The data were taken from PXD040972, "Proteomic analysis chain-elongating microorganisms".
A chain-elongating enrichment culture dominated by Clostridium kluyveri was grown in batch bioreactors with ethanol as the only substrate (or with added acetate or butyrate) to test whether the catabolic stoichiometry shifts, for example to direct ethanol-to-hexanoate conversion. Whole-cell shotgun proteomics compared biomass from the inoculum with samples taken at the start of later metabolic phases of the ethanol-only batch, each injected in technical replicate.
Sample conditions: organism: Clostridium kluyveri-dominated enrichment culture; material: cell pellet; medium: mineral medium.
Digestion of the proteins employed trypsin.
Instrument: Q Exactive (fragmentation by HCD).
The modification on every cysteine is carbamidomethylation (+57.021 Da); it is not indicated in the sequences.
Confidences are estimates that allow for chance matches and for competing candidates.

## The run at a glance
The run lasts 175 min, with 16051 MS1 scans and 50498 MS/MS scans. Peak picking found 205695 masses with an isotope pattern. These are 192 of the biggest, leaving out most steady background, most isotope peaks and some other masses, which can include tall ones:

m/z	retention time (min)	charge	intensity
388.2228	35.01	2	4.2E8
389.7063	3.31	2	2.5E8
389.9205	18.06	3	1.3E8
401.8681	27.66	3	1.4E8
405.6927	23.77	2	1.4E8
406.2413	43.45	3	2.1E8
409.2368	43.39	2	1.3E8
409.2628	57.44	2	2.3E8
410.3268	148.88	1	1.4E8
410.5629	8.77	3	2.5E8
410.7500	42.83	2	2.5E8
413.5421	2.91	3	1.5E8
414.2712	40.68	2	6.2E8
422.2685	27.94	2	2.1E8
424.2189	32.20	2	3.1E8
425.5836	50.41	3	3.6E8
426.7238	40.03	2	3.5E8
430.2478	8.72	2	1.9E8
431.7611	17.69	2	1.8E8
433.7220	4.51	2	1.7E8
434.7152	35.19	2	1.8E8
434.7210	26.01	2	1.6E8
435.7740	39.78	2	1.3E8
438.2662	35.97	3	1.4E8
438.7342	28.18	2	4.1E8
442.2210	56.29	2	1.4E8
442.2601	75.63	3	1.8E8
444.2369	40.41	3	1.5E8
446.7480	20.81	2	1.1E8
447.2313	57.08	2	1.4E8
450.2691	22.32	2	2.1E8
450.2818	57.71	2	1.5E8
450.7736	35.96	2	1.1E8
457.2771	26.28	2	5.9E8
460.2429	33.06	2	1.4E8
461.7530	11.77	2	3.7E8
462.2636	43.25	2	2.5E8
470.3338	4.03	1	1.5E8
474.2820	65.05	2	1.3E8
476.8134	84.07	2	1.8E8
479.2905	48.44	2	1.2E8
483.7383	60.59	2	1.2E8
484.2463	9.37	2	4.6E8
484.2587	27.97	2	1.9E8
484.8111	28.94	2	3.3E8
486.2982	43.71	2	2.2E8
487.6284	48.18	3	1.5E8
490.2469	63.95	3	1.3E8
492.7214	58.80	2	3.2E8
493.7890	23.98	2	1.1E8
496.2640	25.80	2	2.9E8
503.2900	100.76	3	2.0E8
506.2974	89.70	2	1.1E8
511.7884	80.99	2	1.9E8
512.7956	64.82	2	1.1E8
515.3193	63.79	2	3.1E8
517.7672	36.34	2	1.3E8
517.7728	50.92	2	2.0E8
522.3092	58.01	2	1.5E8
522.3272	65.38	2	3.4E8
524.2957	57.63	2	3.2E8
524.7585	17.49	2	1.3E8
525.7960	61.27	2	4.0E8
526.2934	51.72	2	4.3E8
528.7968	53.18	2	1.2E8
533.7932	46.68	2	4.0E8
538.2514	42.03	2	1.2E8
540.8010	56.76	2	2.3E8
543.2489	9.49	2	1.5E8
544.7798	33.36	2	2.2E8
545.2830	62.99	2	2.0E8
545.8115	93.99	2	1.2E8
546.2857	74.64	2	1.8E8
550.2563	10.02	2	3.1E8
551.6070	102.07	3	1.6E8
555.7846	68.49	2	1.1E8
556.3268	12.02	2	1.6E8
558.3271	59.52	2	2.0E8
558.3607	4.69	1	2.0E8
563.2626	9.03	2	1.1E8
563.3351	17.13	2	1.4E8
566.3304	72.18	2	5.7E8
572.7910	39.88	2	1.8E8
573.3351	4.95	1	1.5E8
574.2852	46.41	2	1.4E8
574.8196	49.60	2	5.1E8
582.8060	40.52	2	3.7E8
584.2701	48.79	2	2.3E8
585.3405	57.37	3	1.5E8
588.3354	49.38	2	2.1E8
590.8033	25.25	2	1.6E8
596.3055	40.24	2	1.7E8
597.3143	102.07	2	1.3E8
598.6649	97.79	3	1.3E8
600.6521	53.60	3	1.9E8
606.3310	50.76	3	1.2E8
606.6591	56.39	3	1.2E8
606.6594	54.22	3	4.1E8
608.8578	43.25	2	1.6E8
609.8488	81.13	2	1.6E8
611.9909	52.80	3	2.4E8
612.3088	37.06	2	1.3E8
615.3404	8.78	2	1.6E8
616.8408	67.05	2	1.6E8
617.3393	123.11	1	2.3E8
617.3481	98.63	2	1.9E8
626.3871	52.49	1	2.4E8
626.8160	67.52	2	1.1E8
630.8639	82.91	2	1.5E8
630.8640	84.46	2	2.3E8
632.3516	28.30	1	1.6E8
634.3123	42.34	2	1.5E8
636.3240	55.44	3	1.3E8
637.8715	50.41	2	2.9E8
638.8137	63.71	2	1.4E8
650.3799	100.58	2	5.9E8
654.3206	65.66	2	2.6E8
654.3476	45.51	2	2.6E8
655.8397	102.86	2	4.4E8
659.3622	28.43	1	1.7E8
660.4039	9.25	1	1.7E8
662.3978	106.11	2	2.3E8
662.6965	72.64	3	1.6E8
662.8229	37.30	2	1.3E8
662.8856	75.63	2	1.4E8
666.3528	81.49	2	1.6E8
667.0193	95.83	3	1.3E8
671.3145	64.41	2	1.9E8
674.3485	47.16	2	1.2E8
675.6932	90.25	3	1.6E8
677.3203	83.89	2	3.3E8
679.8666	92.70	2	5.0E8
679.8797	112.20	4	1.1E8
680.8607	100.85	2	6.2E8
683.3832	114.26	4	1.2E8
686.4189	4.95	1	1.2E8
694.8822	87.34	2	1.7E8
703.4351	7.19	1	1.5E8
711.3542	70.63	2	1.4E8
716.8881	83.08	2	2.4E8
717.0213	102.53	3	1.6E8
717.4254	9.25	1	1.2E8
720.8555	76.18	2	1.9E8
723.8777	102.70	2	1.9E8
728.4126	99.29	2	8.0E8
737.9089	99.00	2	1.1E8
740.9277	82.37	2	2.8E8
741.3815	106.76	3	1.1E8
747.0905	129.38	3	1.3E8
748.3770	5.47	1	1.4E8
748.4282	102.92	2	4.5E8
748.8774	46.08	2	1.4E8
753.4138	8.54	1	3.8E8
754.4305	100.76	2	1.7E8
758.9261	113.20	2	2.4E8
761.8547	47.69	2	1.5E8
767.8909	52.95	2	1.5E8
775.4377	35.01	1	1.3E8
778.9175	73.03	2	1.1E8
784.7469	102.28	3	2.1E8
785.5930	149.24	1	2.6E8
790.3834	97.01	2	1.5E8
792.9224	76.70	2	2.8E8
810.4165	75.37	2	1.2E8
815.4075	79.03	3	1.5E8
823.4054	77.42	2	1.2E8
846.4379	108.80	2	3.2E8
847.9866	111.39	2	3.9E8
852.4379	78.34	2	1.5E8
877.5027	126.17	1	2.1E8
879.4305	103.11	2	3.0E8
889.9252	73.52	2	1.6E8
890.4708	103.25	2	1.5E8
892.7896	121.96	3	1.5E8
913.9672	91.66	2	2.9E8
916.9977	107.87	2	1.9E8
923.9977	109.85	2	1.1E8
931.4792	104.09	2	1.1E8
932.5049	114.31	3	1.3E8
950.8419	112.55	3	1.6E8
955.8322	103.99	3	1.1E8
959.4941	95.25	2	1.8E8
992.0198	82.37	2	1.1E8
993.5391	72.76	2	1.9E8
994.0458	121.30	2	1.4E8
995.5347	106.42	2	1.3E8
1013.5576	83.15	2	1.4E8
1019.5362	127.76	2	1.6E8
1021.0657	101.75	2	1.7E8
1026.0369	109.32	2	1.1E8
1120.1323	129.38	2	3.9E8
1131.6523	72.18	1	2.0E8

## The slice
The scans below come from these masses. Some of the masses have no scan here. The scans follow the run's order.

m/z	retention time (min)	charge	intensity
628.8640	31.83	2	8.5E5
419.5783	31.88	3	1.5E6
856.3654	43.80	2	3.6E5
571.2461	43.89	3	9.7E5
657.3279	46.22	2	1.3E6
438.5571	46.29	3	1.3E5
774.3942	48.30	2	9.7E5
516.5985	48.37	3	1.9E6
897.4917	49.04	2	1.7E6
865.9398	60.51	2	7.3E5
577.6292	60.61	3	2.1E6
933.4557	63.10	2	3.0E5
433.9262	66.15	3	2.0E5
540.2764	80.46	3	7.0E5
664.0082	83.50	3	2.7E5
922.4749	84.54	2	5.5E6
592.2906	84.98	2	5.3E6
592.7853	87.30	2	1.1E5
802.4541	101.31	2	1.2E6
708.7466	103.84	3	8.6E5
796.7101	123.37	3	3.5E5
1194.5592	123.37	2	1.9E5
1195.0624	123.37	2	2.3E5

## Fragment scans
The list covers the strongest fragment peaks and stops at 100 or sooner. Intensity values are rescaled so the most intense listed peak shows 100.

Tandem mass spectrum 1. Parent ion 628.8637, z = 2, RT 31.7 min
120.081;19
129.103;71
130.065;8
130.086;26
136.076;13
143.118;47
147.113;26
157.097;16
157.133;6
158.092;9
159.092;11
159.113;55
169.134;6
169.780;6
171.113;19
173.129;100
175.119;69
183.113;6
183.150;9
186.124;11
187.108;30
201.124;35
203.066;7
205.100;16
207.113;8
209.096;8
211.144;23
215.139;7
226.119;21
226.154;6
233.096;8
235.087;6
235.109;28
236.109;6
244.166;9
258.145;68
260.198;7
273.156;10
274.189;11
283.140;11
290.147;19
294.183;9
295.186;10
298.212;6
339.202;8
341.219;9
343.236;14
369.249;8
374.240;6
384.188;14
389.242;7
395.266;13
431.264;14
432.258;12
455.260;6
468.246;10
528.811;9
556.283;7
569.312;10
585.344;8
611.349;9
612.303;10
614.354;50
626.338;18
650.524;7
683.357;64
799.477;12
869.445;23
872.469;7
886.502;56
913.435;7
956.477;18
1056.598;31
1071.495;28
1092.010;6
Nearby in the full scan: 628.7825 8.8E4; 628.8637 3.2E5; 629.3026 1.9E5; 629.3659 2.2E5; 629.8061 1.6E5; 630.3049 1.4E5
Fragment ions: 147.11: y1 +K | 389.24: y3 +IE | 614.35: y5 +PQ | 799.48: y7 +GK | 886.50: y8 +S | 1056.60: y10 +GI | 528.81: y10++ | 585.34: y11++ +L | 201.12: b2 +SL | 258.15: b3 +G | 129.10: y1-H2O | 130.09: y1-NH3 | 183.11: b2-H2O | 173.13: a2 | 273.16: internal SGK | 339.20: internal PQI | 468.25: internal PQIE
Likeliest peptide: SLGISGKPQIEK
Confidence: secure

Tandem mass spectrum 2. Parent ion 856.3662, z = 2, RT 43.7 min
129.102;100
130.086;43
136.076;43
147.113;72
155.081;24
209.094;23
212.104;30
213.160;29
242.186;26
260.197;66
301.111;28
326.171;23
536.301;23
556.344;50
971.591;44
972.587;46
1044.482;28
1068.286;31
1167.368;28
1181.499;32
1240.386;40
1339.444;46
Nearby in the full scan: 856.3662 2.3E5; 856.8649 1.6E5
Fragment ions: 147.11: y1 +K | 260.20: y2 +L | 1044.48: y8 | 1240.39: b10 | 1339.44: b11 +V | 129.10: y1-H2O | 130.09: y1-NH3 | 242.19: y2-H2O | 155.08: b2-H2O | 212.10: b3-H2O | 213.16: internal VI | 136.08: imm(Y)
Likeliest peptide: ATGYCDHCCDVILK
Confidence: probable

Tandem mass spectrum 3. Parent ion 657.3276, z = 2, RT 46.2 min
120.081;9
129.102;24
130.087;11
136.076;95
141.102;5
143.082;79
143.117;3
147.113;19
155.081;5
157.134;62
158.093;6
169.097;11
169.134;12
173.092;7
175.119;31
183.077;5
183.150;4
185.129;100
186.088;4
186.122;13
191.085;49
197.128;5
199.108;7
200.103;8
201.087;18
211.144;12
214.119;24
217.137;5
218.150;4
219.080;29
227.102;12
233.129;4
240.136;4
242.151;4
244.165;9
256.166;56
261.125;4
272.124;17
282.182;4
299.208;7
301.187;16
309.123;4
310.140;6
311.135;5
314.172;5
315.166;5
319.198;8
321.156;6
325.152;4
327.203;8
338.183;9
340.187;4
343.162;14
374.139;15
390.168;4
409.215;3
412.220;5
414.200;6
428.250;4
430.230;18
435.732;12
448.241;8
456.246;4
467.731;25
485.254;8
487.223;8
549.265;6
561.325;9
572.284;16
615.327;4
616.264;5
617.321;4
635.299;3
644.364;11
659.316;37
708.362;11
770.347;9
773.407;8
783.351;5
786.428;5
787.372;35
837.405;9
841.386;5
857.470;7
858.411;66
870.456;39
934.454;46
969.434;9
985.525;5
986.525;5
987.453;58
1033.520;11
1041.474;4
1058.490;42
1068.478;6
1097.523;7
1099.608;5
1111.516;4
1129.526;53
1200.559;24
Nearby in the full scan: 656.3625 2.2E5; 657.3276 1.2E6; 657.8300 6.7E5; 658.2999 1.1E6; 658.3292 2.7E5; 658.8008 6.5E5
Fragment ions: 175.12: y1 +R | 338.18: y2 +Y | 485.25: y3 +F | 572.28: y4 +S | 659.32: y5 +S | 787.37: y6 +Q | 858.41: y7 +A | 987.45: y8 +E | 1058.49: y9 +A | 1129.53: y10 +A | 1200.56: y11 +A | 185.13: b2 +IA | 256.17: b3 +A | 327.20: b4 +A | 456.25: b5 +E | 158.09: y1-NH3 | 321.16: y2-NH3 | 770.35: y6-NH3 | 841.39: y7-NH3 | 1041.47: y9-NH3 | 1111.52: y10-H2O | 157.13: a2 | 299.21: a4 | 428.25: a5 | 143.08: internal AA | 173.09: internal AE-CO | 183.08: internal AE-H2O | 200.10: internal AQ | 201.09: internal AE | 214.12: internal AAA | 272.12: internal AAE | 343.16: internal AAAE | 120.08: imm(F) | 136.08: imm(Y)
Likeliest peptide: IAAAEAQSSFYR
Confidence: secure

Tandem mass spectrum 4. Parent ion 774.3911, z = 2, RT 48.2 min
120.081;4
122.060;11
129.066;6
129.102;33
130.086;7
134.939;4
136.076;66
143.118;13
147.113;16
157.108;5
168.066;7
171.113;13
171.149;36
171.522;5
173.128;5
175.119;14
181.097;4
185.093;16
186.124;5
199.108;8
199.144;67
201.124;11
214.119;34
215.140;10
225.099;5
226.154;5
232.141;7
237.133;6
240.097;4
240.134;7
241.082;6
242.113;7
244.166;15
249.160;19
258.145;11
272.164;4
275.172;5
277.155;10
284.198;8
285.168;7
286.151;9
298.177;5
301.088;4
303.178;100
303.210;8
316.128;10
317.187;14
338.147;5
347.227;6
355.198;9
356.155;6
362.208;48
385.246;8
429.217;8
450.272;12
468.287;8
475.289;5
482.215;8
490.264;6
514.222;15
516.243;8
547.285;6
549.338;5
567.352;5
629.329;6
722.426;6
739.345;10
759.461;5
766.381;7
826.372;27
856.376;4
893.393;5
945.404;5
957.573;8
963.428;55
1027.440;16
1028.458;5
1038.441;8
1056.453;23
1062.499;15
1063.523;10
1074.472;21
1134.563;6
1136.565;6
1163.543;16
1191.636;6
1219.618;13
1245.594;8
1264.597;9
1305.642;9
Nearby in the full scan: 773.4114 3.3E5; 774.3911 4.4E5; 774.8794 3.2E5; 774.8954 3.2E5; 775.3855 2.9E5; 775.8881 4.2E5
Fragment ions: 175.12: y1 +R | 303.18: y2 +Q | 739.35: y6 | 826.37: y7 +S | 963.43: y8 +H | 482.22: y8++ | 1062.50: y9 +V | 1163.54: y10 +T | 1264.60: y11 +T | 171.11: b2 +GL | 284.20: b3 +I | 385.25: b4 +T | 722.43: b7 +TVH | 157.11: y1-H2O | 285.17: y2-H2O | 286.15: y2-NH3 | 468.29: b5-H2O | 567.35: b6-H2O | 143.12: a2 | 136.08: imm(Y)
Likeliest peptide: GLITTVHSYTGDQR
Confidence: secure

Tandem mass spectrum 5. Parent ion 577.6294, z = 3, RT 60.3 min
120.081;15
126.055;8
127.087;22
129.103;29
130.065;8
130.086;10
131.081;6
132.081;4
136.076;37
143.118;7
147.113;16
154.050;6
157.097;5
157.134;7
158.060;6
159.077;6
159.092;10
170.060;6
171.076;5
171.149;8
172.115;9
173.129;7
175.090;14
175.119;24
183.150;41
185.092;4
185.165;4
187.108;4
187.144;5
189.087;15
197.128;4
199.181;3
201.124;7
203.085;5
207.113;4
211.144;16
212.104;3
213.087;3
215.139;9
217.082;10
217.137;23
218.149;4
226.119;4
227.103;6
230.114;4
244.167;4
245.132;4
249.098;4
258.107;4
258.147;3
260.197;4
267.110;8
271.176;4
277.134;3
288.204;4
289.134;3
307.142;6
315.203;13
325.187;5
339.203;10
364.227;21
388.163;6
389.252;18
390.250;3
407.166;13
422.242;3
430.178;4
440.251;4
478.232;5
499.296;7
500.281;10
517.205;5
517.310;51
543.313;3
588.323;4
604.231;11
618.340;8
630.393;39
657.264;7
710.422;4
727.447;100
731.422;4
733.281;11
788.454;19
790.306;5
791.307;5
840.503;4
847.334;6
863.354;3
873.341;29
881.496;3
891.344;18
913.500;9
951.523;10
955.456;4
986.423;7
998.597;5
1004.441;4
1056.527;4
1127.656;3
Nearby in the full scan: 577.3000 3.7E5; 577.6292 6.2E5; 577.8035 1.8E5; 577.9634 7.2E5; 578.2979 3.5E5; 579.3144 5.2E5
Fragment ions: 175.12: y1 +R | 288.20: y2 +L | 389.25: y3 +T | 517.31: y4 +Q | 630.39: y5 +L | 727.45: y6 +P | 364.23: y6++ | 998.60: y9 +GTI | 1127.66: y10 +E | 217.08: b2 +SE | 604.23: b5 +SYH | 733.28: b6 +E | 790.31: b7 +G | 891.34: b8 +T | 1004.44: b9 +I | 271.18: y2-NH3 | 499.30: y4-H2O | 500.28: y4-NH3 | 710.42: y6-NH3 | 873.34: b8-H2O | 986.42: b9-H2O | 189.09: a2 | 863.35: a8 | 131.08: internal GT-CO | 159.08: internal GT | 183.15: internal IP-CO | 187.14: internal TI-CO | 197.13: internal TI-H2O | 211.14: internal IP | 212.10: internal QT-H2O | 215.14: internal TI | 230.11: internal QT | 249.10: internal HE-H2O | 267.11: internal HE | 339.20: internal PLQ | 388.16: internal SYH | 440.25: internal PLQT | 517.21: internal ESYH | 136.08: imm(Y)
Likeliest peptide: SESYHEGTIPLQTLR
Confidence: secure

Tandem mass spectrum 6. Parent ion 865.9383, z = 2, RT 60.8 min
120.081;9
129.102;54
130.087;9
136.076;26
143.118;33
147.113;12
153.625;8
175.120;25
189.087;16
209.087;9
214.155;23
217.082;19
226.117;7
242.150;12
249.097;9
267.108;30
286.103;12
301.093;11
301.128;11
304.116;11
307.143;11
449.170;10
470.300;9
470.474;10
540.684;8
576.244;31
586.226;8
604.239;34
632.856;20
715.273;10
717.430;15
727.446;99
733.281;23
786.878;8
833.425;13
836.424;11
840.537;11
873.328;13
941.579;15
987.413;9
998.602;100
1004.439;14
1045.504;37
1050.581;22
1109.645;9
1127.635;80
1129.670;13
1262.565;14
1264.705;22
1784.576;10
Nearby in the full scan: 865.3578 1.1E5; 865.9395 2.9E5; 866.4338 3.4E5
Same neutral mass as scan 5, in a different charge state and at about the same time. Recurring here: scan 5's b2, b5, b6, b9, y1, y6, y9 and y10.
Fragment ions: 175.12: y1 +R | 727.45: y6 | 840.54: y7 +I | 941.58: y8 +T | 998.60: y9 +G | 1127.64: y10 +E | 1264.71: y11 +H | 632.86: y11++ | 217.08: b2 +SE | 304.12: b3 +S | 604.24: b5 +YH | 733.28: b6 +E | 1004.44: b9 +GTI | 1109.65: y10-H2O | 286.10: b3-H2O | 449.17: b4-H2O | 586.23: b5-H2O | 715.27: b6-H2O | 189.09: a2 | 576.24: a5 | 214.16: internal LQ-CO | 242.15: internal LQ | 249.10: internal HE-H2O | 267.11: internal HE | 301.13: internal YH | 136.08: imm(Y)
Likeliest peptide: SESYHEGTIPLQTLR
Confidence: secure

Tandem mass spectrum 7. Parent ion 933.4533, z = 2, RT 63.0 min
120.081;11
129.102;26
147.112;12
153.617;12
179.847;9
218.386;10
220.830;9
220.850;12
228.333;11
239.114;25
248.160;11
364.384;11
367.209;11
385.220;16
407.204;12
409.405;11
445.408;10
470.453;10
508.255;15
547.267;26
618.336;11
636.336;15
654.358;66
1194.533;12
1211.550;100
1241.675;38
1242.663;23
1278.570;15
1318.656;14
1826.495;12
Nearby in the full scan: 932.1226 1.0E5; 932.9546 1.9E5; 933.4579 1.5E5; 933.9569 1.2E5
Fragment ions: 147.11: y1 +K | 248.16: y2 +T | 385.22: y3 +H | 654.36: y6 +PAT | 1318.66: y11 | 547.27: b5 | 1211.55: b10 | 129.10: y1-H2O | 367.21: y3-H2O | 636.34: y6-H2O | 1194.53: b10-NH3 | 239.11: internal TH | 407.20: internal PATH | 508.26: internal PATHT | 120.08: imm(F)
Likeliest peptide: RGFADCIYLDPATHTK selected as M+1
Confidence: probable

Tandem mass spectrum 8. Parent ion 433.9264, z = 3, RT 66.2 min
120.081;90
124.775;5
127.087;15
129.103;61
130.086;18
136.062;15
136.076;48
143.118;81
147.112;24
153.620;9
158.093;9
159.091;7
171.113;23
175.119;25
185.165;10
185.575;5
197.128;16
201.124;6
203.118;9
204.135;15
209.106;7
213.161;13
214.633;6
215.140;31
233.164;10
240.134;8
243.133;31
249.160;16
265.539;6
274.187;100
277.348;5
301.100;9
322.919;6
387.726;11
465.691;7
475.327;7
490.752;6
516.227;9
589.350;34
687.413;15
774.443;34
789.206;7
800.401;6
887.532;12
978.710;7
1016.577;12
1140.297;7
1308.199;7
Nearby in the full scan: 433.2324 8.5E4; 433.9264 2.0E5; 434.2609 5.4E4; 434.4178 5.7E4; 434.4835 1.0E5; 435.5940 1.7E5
Fragment ions: 175.12: y1 +R | 274.19: y2 +V | 687.41: y6 | 774.44: y7 +S | 387.73: y7++ | 887.53: y8 +L | 1016.58: y9 +E | 171.11: b2 +AV | 158.09: y1-NH3 | 143.12: a2
Likeliest peptide: AVLELSGLKDVR
Confidence: secure

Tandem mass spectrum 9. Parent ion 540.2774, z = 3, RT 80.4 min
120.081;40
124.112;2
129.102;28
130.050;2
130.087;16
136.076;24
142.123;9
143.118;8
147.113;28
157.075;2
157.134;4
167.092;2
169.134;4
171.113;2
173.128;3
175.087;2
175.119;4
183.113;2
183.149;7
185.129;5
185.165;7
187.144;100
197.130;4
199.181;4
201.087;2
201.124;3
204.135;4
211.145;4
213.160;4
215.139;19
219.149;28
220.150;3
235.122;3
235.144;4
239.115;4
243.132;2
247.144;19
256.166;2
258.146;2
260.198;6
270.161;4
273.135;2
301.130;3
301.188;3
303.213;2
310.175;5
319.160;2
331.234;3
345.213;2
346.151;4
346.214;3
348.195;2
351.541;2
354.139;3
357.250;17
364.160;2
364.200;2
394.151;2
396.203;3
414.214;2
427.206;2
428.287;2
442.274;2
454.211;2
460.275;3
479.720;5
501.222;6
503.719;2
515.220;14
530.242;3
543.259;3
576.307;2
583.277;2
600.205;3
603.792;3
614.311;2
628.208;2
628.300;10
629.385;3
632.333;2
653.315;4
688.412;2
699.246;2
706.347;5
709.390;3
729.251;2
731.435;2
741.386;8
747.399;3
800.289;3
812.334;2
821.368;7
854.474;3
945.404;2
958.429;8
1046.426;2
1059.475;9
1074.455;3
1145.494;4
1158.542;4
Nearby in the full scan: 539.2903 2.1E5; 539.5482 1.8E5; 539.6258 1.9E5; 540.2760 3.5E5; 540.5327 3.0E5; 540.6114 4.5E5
Fragment ions: 147.11: y1 +K | 260.20: y2 +L | 331.23: y3 +A | 460.28: y4 +E | 706.35: y6 +MD | 821.37: y7 +D | 958.43: y8 +H | 479.72: y8++ | 1059.48: y9 +T | 530.24: y9++ | 1158.54: y10 +V | 653.32: y11++ +F | 215.14: b2 +TI | 129.10: y1-H2O | 130.09: y1-NH3 | 442.27: y4-H2O | 197.13: b2-H2O | 187.14: a2 | 157.13: internal AL-CO | 173.13: internal VT-CO | 183.11: internal VT-H2O | 185.13: internal AL | 185.17: internal IV-CO | 201.09: internal EA | 201.12: internal VT | 213.16: internal IV | 219.15: internal VF-CO | 239.12: internal TH | 247.14: internal VF | 346.21: internal VFV | 354.14: internal THD | 120.08: imm(F)
Likeliest peptide: TIVFVTHDMDEALK
Confidence: secure

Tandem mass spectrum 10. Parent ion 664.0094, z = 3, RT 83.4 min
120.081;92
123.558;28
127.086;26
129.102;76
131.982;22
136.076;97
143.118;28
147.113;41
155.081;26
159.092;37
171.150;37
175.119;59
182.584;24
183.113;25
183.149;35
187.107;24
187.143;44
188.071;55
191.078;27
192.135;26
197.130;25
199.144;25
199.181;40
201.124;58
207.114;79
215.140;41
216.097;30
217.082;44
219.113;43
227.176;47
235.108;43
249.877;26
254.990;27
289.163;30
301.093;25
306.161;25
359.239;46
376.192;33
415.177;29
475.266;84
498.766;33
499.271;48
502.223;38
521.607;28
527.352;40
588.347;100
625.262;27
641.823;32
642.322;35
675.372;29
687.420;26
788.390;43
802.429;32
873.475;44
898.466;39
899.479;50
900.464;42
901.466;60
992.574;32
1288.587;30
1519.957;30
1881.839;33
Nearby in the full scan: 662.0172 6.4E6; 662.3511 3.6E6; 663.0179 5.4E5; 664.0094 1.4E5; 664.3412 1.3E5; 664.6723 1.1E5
Fragment ions: 175.12: y1 +R | 289.16: y3 +GG | 376.19: y4 +S | 475.27: y5 +V | 588.35: y6 +I | 687.42: y7 +V | 802.43: y8 +D | 873.48: y9 +A | 788.39: b8 | 901.47: b9 +I | 216.10: internal SAG
Likeliest peptide: KSAGDTIDISEADVIVSGGR
Confidence: secure

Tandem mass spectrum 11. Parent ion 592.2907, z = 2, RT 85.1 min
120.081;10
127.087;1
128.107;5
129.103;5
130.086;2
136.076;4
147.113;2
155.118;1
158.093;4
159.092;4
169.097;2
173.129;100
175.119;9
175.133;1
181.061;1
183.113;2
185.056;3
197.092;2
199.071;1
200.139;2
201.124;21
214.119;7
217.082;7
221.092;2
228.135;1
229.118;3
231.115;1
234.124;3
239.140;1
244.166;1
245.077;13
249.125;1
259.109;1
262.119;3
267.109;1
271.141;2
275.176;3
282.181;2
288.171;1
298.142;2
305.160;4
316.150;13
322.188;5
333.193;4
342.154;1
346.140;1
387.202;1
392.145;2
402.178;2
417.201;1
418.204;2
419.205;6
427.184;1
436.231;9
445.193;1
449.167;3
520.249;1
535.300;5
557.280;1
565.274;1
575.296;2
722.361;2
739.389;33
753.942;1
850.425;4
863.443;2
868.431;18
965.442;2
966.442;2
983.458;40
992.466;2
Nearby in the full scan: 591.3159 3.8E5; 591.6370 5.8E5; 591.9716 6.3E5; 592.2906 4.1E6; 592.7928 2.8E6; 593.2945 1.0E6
Fragment ions: 175.12: y1 +R | 322.19: y2 +F | 436.23: y3 +N | 535.30: y4 +V | 739.39: y6 +FG | 868.43: y7 +E | 983.46: y8 +D | 201.12: b2 +SL | 316.15: b3 +D | 445.19: b4 +E | 158.09: y1-NH3 | 305.16: y2-NH3 | 419.21: y3-NH3 | 575.30: y5-NH3 | 722.36: y6-NH3 | 850.43: y7-H2O | 965.44: y8-H2O | 183.11: b2-H2O | 298.14: b3-H2O | 427.18: b4-H2O | 173.13: a2 | 417.20: a4 | 214.12: internal VN | 217.08: internal DE-CO | 229.12: internal LD | 234.12: internal NF-CO | 245.08: internal DE | 262.12: internal NF | 271.14: internal GVN | 392.15: internal DEF | 449.17: internal DEFG | 120.08: imm(F) | 966.44: y8-H2O isotope
Likeliest peptide: SLDEFGVNFR
Confidence: secure

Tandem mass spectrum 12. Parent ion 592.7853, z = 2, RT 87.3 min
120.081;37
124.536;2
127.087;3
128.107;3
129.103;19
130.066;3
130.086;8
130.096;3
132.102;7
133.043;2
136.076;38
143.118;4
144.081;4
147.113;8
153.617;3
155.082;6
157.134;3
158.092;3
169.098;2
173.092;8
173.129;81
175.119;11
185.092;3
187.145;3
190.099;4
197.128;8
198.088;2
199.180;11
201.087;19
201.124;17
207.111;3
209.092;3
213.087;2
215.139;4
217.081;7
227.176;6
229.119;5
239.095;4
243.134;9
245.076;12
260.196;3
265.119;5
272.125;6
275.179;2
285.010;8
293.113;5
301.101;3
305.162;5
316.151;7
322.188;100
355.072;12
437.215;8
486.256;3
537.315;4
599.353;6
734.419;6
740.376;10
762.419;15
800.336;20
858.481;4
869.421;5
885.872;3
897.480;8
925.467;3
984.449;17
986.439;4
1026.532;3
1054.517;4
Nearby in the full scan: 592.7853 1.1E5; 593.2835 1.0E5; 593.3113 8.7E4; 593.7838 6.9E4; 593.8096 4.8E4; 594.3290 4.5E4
Compared with scan 11, this peptide measures about 0.99 Da heavier. Recurring here: that scan's b2, b3, y1 and y2. Moved by the same mass: that scan's y3 to 437.22, y6 to 740.38, y7 to 869.42, y8 to 984.45.
Fragment ions: 175.12: y1 +R | 322.19: y2 +F | 437.22: y3 +N(deam) | 740.38: y6 +FGV | 869.42: y7 +E | 984.45: y8 +D | 201.12: b2 +SL | 316.15: b3 +D | 158.09: y1-NH3 | 305.16: y2-NH3 | 173.13: a2 | 217.08: internal DE-CO | 229.12: internal LD | 245.08: internal DE | 272.13: internal GVN(deam) | 120.08: imm(F)
Likeliest peptide: SLDEFGVN(deam)FR
Confidence: secure

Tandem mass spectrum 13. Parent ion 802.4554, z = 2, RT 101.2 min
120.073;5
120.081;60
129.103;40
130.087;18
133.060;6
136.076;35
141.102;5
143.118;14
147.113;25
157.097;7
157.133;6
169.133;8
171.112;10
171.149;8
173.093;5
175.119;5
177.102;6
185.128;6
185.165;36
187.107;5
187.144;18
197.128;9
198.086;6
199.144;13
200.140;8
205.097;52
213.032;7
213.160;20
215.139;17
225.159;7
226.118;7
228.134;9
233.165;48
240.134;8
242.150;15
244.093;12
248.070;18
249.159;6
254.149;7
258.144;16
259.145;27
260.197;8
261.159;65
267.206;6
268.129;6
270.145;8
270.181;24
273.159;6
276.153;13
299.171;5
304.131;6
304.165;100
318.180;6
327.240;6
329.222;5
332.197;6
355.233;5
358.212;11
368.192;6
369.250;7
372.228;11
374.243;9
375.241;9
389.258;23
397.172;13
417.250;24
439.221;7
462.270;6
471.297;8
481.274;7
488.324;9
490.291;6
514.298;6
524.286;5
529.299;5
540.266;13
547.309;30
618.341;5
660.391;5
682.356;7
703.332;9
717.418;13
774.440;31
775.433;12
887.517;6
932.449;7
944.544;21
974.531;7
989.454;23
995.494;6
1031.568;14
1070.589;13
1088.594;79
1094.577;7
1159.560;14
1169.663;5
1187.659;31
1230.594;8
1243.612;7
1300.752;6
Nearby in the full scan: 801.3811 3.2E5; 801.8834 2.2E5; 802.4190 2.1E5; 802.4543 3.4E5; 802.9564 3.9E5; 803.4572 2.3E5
Fragment ions: 147.11: y1 +K | 276.15: y2 +E | 490.29: y4 +TI | 547.31: y5 +G | 660.39: y6 +I | 717.42: y7 +G | 774.44: y8 +G | 887.52: y9 +I | 944.54: y10 +G | 1031.57: y11 +S | 1088.59: y12 +G | 1187.66: y13 +V | 1300.75: y14 +L | 205.10: b2 +FG | 304.17: b3 +V | 417.25: b4 +L | 129.10: y1-H2O | 130.09: y1-NH3 | 258.14: y2-H2O | 529.30: y5-H2O | 1070.59: y12-H2O | 1169.66: y13-H2O | 177.10: a2 | 228.13: internal GIG | 270.18: internal GVL | 369.25: internal GVLV | 120.08: imm(F)
Likeliest peptide: FGVLVGSGIGGIGTIEK
Confidence: secure

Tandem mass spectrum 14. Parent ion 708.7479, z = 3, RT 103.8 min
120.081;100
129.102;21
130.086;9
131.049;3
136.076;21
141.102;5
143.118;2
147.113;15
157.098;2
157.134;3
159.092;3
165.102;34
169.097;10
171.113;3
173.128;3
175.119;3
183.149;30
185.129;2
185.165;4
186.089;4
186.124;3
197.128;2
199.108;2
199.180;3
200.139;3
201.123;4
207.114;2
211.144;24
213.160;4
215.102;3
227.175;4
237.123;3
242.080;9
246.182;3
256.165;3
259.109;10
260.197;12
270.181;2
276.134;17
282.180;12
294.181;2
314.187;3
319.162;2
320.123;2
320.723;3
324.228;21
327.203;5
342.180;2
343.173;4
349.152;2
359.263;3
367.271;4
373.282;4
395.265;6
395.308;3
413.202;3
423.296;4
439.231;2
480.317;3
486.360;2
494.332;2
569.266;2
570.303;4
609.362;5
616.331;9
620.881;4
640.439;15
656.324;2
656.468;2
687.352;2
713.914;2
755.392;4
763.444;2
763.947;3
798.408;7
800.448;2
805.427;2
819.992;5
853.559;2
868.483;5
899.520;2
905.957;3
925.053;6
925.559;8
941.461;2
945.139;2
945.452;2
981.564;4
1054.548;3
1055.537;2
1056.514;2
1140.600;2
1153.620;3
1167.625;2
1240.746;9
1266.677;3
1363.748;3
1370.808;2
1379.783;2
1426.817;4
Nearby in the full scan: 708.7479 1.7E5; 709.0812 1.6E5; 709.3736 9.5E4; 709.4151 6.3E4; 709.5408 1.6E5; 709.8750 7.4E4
Fragment ions: 147.11: y1 +K | 260.20: y2 +L | 373.28: y3 +I | 486.36: y4 +L | 656.47: y6 +AV | 1240.75: y11 | 620.88: y11++ | 1426.82: y13 +GE | 713.91: y13++ | 763.44: y14++ +V | 819.99: y15++ +L | 925.05: y17++ +PI | 276.13: b2 +FQ | 129.10: y1-H2O | 130.09: y1-NH3 | 259.11: b2-NH3 | 270.18: internal LVG | 324.23: internal PIL | 327.20: internal PTK | 423.30: internal PILV | 480.32: internal PILVG | 609.36: internal PILVGE | 656.32: internal PTKEEA | 120.08: imm(F) | 763.95: y14++ isotope | 925.56: y17++ isotope
Likeliest peptide: FQPILVGEPTKEEAVLILK
Confidence: secure

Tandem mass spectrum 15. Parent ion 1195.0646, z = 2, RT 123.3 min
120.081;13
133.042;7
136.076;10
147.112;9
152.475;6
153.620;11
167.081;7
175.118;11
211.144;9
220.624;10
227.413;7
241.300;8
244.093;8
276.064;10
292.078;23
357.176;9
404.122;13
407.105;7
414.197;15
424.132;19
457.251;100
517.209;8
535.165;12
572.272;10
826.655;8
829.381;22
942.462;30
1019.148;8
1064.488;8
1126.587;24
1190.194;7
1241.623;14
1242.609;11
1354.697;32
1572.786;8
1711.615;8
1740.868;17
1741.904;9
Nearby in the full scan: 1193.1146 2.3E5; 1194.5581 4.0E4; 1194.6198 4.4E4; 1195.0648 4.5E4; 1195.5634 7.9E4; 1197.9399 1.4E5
Fragment ions: 175.12: y1 +R | 457.25: y4 +PQG | 572.27: y5 +D | 829.38: y7 +EQ | 942.46: y8 +L | 1126.59: y10 +AI | 1241.62: y11 +D | 1354.70: y12 +L | 1740.87: y16 | 292.08: b2 +MC | 407.11: b3 +D | 535.17: b4 +Q | 244.09: internal DQ | 276.06: internal CD | 357.18: internal DQI | 404.12: internal CDQ | 517.21: internal CDQI | 133.04: imm(C(cam))
Likeliest peptide: MCDQISDAILDAILEQDPQGR selected as M+1
Confidence: secure

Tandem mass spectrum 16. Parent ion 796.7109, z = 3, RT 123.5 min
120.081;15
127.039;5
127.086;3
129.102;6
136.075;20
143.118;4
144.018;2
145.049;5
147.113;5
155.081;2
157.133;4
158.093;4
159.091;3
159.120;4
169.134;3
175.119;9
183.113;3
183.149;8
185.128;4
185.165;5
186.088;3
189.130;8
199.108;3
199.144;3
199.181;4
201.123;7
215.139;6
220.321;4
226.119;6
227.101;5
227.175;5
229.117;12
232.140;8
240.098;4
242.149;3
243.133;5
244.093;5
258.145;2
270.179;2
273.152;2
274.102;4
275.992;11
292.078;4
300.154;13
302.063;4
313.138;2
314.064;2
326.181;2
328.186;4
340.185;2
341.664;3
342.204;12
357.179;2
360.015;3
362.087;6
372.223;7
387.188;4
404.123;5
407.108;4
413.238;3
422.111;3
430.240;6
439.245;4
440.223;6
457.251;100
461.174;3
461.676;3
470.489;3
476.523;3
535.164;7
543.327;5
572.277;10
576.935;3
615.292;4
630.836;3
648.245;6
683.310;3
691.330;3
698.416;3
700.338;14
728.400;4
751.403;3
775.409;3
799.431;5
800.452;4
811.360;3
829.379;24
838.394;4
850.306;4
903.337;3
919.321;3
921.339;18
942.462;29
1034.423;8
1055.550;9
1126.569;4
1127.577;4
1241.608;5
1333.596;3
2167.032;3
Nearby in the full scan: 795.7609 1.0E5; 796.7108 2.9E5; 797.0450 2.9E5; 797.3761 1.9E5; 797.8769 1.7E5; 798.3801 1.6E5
Fragment ions: 175.12: y1 +R | 232.14: y2 +G | 457.25: y4 +PQ | 572.28: y5 +D | 700.34: y6 +Q | 829.38: y7 +E | 942.46: y8 +L | 1055.55: y9 +I | 1126.57: y10 +A | 1241.61: y11 +D | 292.08: b2 +MC | 407.11: b3 +D | 535.16: b4 +Q | 648.25: b5 +I | 850.31: b7 +SD | 921.34: b8 +A | 1034.42: b9 +I | 158.09: y1-NH3 | 440.22: y4-NH3 | 683.31: y6-NH3 | 341.66: y6-H2O++ | 811.36: y7-H2O | 903.34: b8-H2O | 157.13: internal AI-CO | 183.11: internal IS-H2O | 185.13: internal AI | 186.09: internal QG | 199.18: internal IL-CO | 201.12: internal IS | 215.14: internal LE-CO | 226.12: internal PQ | 227.18: internal IL | 229.12: internal LD | 242.15: internal QI | 243.13: internal LE | 244.09: internal DQ | 274.10: internal SDA | 300.15: internal DAI | 342.20: internal ILD | 357.18: internal DQI | 387.19: internal ISDA | 404.12: internal CDQ | 413.24: internal DAIL | 1127.58: y10 isotope
Likeliest peptide: MCDQISDAILDAILEQDPQGR
Confidence: secure

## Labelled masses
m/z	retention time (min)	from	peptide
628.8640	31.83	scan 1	SLGISGKPQIEK
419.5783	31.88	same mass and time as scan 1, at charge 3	SLGISGKPQIEK
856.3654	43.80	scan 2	ATGYCDHCCDVILK
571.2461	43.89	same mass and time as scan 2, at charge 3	ATGYCDHCCDVILK
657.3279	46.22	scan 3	IAAAEAQSSFYR
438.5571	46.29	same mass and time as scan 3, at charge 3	IAAAEAQSSFYR
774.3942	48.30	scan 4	GLITTVHSYTGDQR
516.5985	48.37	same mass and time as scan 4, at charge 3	GLITTVHSYTGDQR
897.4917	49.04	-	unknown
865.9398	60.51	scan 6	SESYHEGTIPLQTLR
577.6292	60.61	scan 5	SESYHEGTIPLQTLR
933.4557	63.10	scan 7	RGFADCIYLDPATHTK selected as M+1
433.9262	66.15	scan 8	AVLELSGLKDVR
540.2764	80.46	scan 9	TIVFVTHDMDEALK
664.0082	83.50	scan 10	KSAGDTIDISEADVIVSGGR
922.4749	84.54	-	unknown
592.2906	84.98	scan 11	SLDEFGVNFR
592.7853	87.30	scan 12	SLDEFGVN(deam)FR
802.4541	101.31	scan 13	FGVLVGSGIGGIGTIEK
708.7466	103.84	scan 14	FQPILVGEPTKEEAVLILK
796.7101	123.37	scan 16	MCDQISDAILDAILEQDPQGR
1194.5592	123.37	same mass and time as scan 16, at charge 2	MCDQISDAILDAILEQDPQGR
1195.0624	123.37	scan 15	MCDQISDAILDAILEQDPQGR selected as M+1